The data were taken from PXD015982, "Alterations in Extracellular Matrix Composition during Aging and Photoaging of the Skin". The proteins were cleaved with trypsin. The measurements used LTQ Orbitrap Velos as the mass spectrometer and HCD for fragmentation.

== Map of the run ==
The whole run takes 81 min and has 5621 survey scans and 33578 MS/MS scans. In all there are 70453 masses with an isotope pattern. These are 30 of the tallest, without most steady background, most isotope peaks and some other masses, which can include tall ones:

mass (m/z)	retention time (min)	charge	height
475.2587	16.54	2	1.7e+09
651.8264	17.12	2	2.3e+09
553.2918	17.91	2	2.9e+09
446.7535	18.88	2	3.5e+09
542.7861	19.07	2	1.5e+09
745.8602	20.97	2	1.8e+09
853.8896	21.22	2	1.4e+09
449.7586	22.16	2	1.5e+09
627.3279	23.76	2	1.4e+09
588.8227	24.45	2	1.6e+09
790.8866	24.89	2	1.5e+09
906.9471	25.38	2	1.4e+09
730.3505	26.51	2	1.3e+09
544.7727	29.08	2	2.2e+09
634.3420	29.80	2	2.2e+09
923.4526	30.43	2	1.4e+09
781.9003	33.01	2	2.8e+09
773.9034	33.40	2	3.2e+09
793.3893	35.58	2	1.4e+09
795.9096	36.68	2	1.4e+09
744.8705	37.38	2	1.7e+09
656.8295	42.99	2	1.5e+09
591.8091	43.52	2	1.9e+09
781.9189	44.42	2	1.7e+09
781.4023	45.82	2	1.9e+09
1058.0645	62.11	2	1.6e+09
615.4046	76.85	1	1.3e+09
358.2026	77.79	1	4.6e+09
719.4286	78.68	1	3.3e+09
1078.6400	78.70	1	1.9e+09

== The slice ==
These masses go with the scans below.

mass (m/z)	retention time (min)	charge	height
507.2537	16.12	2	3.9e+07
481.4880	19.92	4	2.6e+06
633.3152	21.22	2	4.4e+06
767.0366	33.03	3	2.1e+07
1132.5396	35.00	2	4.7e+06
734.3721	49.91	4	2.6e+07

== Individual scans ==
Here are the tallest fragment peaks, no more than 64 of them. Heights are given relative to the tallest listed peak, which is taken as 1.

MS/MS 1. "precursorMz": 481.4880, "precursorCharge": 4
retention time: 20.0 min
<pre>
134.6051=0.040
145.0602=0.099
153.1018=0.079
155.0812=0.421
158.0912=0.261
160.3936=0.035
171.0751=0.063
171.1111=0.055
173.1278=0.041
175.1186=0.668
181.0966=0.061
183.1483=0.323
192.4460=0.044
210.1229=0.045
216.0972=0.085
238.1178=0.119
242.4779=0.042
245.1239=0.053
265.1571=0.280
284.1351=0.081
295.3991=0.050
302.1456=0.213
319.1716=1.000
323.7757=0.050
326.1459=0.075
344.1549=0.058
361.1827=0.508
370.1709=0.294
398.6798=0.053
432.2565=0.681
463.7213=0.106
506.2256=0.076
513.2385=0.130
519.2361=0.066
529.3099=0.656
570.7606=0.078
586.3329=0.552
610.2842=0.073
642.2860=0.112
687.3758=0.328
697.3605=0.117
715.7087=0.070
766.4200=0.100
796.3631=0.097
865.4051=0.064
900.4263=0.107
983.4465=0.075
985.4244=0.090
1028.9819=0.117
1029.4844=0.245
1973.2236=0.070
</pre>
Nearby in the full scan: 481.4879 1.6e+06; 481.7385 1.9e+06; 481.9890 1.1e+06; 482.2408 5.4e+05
Peptide matches: {"GERGPP[Oxidation]GESGAAGPTGPIGSR": "40%", "GERGP[Oxidation]PGESGAAGPTGPIGSR": "35%", "another sequence or form": "25%"}
The doubt is over which residue is modified.
Annotation for the leading candidate: {"y1": 175.12, "y3": 319.17, "y4": 432.26, "y5": 529.31, "y5++": 265.16, "y6": 586.33, "y7": 687.38, "b6": 610.28, "b8": 796.36, "b8++": 398.68, "b11++": 506.23, "y1-NH3": 158.09, "y2-NH3": 245.12, "y3-NH3": 302.15, "y8-H2O": 766.42, "b3-NH3": 326.15, "internal-SG": 145.06, "internal-GP": 155.08, "internal-P[Oxidation]G": 171.08, "internal-IG": 171.11, "internal-SGA": 216.10}

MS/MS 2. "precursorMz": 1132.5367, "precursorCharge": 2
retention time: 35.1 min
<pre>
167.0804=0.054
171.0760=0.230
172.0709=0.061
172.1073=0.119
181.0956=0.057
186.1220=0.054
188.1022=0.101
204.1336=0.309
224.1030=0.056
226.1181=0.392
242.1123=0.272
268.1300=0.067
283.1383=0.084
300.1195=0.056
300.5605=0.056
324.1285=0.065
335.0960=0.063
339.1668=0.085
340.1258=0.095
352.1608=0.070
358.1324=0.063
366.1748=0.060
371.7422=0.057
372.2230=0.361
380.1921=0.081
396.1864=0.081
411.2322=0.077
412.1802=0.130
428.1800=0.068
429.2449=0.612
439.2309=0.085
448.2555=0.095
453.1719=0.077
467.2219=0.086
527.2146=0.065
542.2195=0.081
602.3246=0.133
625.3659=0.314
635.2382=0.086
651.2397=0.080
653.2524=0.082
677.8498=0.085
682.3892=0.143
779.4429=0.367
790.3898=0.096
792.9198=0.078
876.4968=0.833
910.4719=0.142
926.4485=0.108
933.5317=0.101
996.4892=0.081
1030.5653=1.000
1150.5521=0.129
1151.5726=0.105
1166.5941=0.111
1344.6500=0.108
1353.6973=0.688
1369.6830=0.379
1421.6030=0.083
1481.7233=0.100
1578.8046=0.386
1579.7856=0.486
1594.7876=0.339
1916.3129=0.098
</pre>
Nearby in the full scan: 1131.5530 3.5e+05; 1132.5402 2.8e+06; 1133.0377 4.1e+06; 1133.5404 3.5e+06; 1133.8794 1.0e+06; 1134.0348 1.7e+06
Peptide matches: {"GENGSPGAP[Oxidation]GAP[Oxidation]GHP[Oxidation]GPPGPVGPAGK": "40%", "GENGSPGAP[Oxidation]GAP[Oxidation]GH[Oxidation]PGPPGPVGPAGK": "15%", "GENGSP[Oxidation]GAP[Oxidation]GAP[Oxidation]GHPGPPGPVGPAGK": "5%", "GENGSP[Oxidation]GAPGAP[Oxidation]GHP[Oxidation]GPPGPVGPAGK": "5%", "another sequence or form": "35%"}
The doubt is over which residue is modified.
Annotation for the leading candidate: {"y2": 204.13, "y4": 372.22, "y5": 429.24, "y7": 625.37, "y8": 682.39, "y9": 779.44, "y10": 876.50, "y11": 933.53, "y15": 1353.70, "y17": 1481.72, "y18": 1594.79, "y21++": 910.47, "b4": 358.13, "b6": 542.22, "y2-H2O": 186.12, "y13-NH3": 1166.59, "b4-H2O": 340.13, "b8-NH3": 653.25, "internal-P[Oxidation]G": 171.08, "internal-NG": 172.07, "internal-GSP-H2O": 224.10, "internal-PGA": 226.12, "internal-GSP": 242.11, "internal-P[Oxidation]GP": 268.13, "internal-GPAG": 283.14, "internal-PGAP[Oxidation]": 339.17, "internal-PGAP[Oxidation]G": 396.19, "internal-P[Oxidation]GAP[Oxidation]G": 412.18, "internal-PPGPV": 448.26, "internal-PGAP[Oxidation]GA": 467.22}

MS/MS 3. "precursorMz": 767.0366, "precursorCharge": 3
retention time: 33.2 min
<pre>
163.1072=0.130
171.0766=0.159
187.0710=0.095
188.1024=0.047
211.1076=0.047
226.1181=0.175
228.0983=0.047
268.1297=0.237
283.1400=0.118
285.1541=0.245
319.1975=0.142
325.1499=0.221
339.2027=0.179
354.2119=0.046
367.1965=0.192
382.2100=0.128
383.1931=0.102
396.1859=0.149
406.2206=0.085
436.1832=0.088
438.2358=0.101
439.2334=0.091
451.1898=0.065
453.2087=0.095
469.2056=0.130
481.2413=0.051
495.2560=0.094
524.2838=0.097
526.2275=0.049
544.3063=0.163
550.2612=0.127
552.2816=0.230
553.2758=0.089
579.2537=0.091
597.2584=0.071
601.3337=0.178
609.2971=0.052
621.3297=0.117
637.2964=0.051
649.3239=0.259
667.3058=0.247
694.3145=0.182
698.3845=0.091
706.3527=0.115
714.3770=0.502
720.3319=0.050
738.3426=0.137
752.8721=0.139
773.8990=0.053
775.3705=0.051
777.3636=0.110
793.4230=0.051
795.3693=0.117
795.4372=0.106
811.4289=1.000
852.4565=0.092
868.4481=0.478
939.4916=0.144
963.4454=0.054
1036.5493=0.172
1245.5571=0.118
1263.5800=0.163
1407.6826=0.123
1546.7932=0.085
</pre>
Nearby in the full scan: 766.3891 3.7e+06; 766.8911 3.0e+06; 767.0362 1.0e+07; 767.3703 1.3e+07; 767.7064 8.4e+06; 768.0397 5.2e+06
Peptide matches: unassigned

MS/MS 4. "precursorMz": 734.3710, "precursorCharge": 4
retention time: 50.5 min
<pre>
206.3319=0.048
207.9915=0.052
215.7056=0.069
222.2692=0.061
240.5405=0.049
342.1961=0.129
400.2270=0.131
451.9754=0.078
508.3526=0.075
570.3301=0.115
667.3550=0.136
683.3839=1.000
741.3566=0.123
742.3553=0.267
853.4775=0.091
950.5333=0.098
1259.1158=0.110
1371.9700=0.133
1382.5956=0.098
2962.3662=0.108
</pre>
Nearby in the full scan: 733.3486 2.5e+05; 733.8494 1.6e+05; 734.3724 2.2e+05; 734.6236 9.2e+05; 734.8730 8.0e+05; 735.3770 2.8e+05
Peptide matches: not identified

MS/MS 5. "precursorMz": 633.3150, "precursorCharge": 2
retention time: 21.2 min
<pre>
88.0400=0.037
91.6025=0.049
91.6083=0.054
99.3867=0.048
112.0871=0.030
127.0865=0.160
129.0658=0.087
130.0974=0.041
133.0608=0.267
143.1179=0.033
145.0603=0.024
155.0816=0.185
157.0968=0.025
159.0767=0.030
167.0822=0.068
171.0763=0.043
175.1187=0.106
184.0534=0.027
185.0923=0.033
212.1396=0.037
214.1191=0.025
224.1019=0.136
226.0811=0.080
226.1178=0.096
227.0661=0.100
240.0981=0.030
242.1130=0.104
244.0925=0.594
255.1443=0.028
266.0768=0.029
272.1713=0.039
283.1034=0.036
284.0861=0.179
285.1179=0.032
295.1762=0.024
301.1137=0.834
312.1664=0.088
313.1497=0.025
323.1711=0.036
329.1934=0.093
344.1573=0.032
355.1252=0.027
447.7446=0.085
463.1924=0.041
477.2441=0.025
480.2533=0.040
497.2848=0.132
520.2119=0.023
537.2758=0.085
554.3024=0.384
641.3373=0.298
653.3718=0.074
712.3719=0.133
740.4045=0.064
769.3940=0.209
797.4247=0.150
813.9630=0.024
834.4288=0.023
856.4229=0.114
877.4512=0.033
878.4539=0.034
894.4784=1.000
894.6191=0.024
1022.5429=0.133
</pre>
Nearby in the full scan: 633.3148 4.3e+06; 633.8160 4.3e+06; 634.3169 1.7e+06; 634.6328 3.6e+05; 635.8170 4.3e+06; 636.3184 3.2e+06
Peptide matches: {"DQGAPGSVGPAGPR": "99%"}
Annotation: {"y1": 175.12, "y2": 272.17, "y3": 329.19, "y5": 497.28, "y6": 554.30, "y7": 653.37, "y8": 740.40, "y9": 797.42, "y10": 894.48, "y10++": 447.74, "y12": 1022.54, "b2": 244.09, "b3": 301.11, "y2-NH3": 255.14, "y3-NH3": 312.17, "y5-NH3": 480.25, "y6-NH3": 537.28, "y10-NH3": 877.45, "b2-H2O": 226.08, "b2-NH3": 227.07, "b3-H2O": 283.10, "b3-NH3": 284.09, "b4-NH3": 355.13, "a1": 88.04, "internal-PG-CO": 127.09, "internal-GA": 129.07, "internal-GS": 145.06, "internal-PG": 155.08, "internal-VG": 157.10, "internal-PGS-H2O": 224.10, "internal-GAP": 226.12, "internal-PGS": 242.11, "internal-APGS": 313.15, "internal-PAGP": 323.17, "immonium R-NH3": 112.09, "y10-NH3 M+1": 878.45}

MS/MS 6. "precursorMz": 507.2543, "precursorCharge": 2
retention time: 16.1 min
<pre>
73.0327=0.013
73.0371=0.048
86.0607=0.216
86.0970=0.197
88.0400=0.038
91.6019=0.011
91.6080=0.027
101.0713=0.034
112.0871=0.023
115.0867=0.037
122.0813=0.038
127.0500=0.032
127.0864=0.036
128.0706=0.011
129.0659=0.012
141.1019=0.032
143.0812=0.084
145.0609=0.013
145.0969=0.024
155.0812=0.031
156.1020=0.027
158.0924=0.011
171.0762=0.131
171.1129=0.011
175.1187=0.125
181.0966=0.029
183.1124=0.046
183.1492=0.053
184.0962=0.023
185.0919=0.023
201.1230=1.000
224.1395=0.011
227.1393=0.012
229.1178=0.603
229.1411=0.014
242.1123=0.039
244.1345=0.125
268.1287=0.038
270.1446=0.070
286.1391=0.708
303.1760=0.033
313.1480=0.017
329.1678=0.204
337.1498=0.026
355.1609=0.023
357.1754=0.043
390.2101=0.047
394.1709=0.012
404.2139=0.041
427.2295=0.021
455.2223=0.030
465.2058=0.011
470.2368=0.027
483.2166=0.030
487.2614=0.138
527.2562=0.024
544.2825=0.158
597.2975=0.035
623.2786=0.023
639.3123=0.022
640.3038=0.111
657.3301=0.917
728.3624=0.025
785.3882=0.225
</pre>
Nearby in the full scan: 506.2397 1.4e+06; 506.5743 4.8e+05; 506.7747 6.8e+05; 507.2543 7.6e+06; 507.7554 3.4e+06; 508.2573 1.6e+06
Peptide matches: {"DIGAP[Oxidation]GPSGAR": "45%", "DLGAP[Oxidation]GPSGAR": "45%"}
Mass alone cannot separate the I and L versions.
Annotation for the leading candidate: {"y1": 175.12, "y3": 303.18, "y4": 390.21, "y5": 487.26, "y5++": 244.13, "y6": 544.28, "y7": 657.33, "y7++": 329.17, "y8": 728.36, "y9": 785.39, "b2": 229.12, "b3": 286.14, "b4": 357.18, "y1-NH3": 158.09, "y5-NH3": 470.24, "y7-NH3": 640.30, "b3-H2O": 268.13, "a1": 88.04, "a2": 201.12, "internal-GA-CO": 101.07, "internal-SG-H2O": 127.05, "internal-GP-CO": 127.09, "internal-GA": 129.07, "internal-P[Oxidation]G-CO": 143.08, "internal-SG": 145.06, "internal-GP": 155.08, "internal-P[Oxidation]G": 171.08, "internal-IG": 171.11, "internal-AP[Oxidation]": 185.09, "internal-GAP[Oxidation]": 242.11, "internal-PSGA": 313.15, "internal-P[Oxidation]GPS": 355.16, "internal-P[Oxidation]GPSGA": 483.22, "immonium L/I": 86.10, "immonium R-NH3": 112.09}

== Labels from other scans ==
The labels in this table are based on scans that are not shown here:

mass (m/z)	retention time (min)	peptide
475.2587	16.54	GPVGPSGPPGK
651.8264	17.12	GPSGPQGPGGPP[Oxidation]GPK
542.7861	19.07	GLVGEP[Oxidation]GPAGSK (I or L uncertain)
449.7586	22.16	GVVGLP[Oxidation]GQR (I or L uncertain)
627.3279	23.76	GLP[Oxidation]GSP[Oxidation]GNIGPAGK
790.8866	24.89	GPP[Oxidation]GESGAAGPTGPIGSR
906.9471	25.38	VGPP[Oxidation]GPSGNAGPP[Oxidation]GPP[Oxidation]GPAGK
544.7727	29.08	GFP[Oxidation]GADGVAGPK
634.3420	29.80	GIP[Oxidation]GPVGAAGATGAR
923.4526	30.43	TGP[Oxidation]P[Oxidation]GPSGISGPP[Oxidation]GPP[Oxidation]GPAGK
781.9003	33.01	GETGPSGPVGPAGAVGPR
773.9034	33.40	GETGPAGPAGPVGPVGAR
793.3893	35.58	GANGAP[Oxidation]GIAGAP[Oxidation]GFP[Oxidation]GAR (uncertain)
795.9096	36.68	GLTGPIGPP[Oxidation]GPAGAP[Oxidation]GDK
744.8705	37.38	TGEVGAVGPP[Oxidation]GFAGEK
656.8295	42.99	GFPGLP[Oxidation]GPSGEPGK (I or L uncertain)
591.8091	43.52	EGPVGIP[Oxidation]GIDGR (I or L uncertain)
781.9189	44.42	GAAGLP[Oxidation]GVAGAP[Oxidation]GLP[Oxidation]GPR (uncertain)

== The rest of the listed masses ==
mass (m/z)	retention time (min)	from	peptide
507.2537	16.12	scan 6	DIGAP[Oxidation]GPSGAR (I or L uncertain)
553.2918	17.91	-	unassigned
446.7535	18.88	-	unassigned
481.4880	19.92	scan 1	GERGPP[Oxidation]GESGAAGPTGPIGSR (only a guess)
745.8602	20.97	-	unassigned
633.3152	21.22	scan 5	DQGAPGSVGPAGPR
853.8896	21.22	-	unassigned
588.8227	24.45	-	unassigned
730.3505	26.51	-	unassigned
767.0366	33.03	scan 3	unassigned
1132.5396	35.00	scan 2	GENGSPGAP[Oxidation]GAP[Oxidation]GHP[Oxidation]GPPGPVGPAGK (only a guess)
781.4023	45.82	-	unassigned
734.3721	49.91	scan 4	unassigned
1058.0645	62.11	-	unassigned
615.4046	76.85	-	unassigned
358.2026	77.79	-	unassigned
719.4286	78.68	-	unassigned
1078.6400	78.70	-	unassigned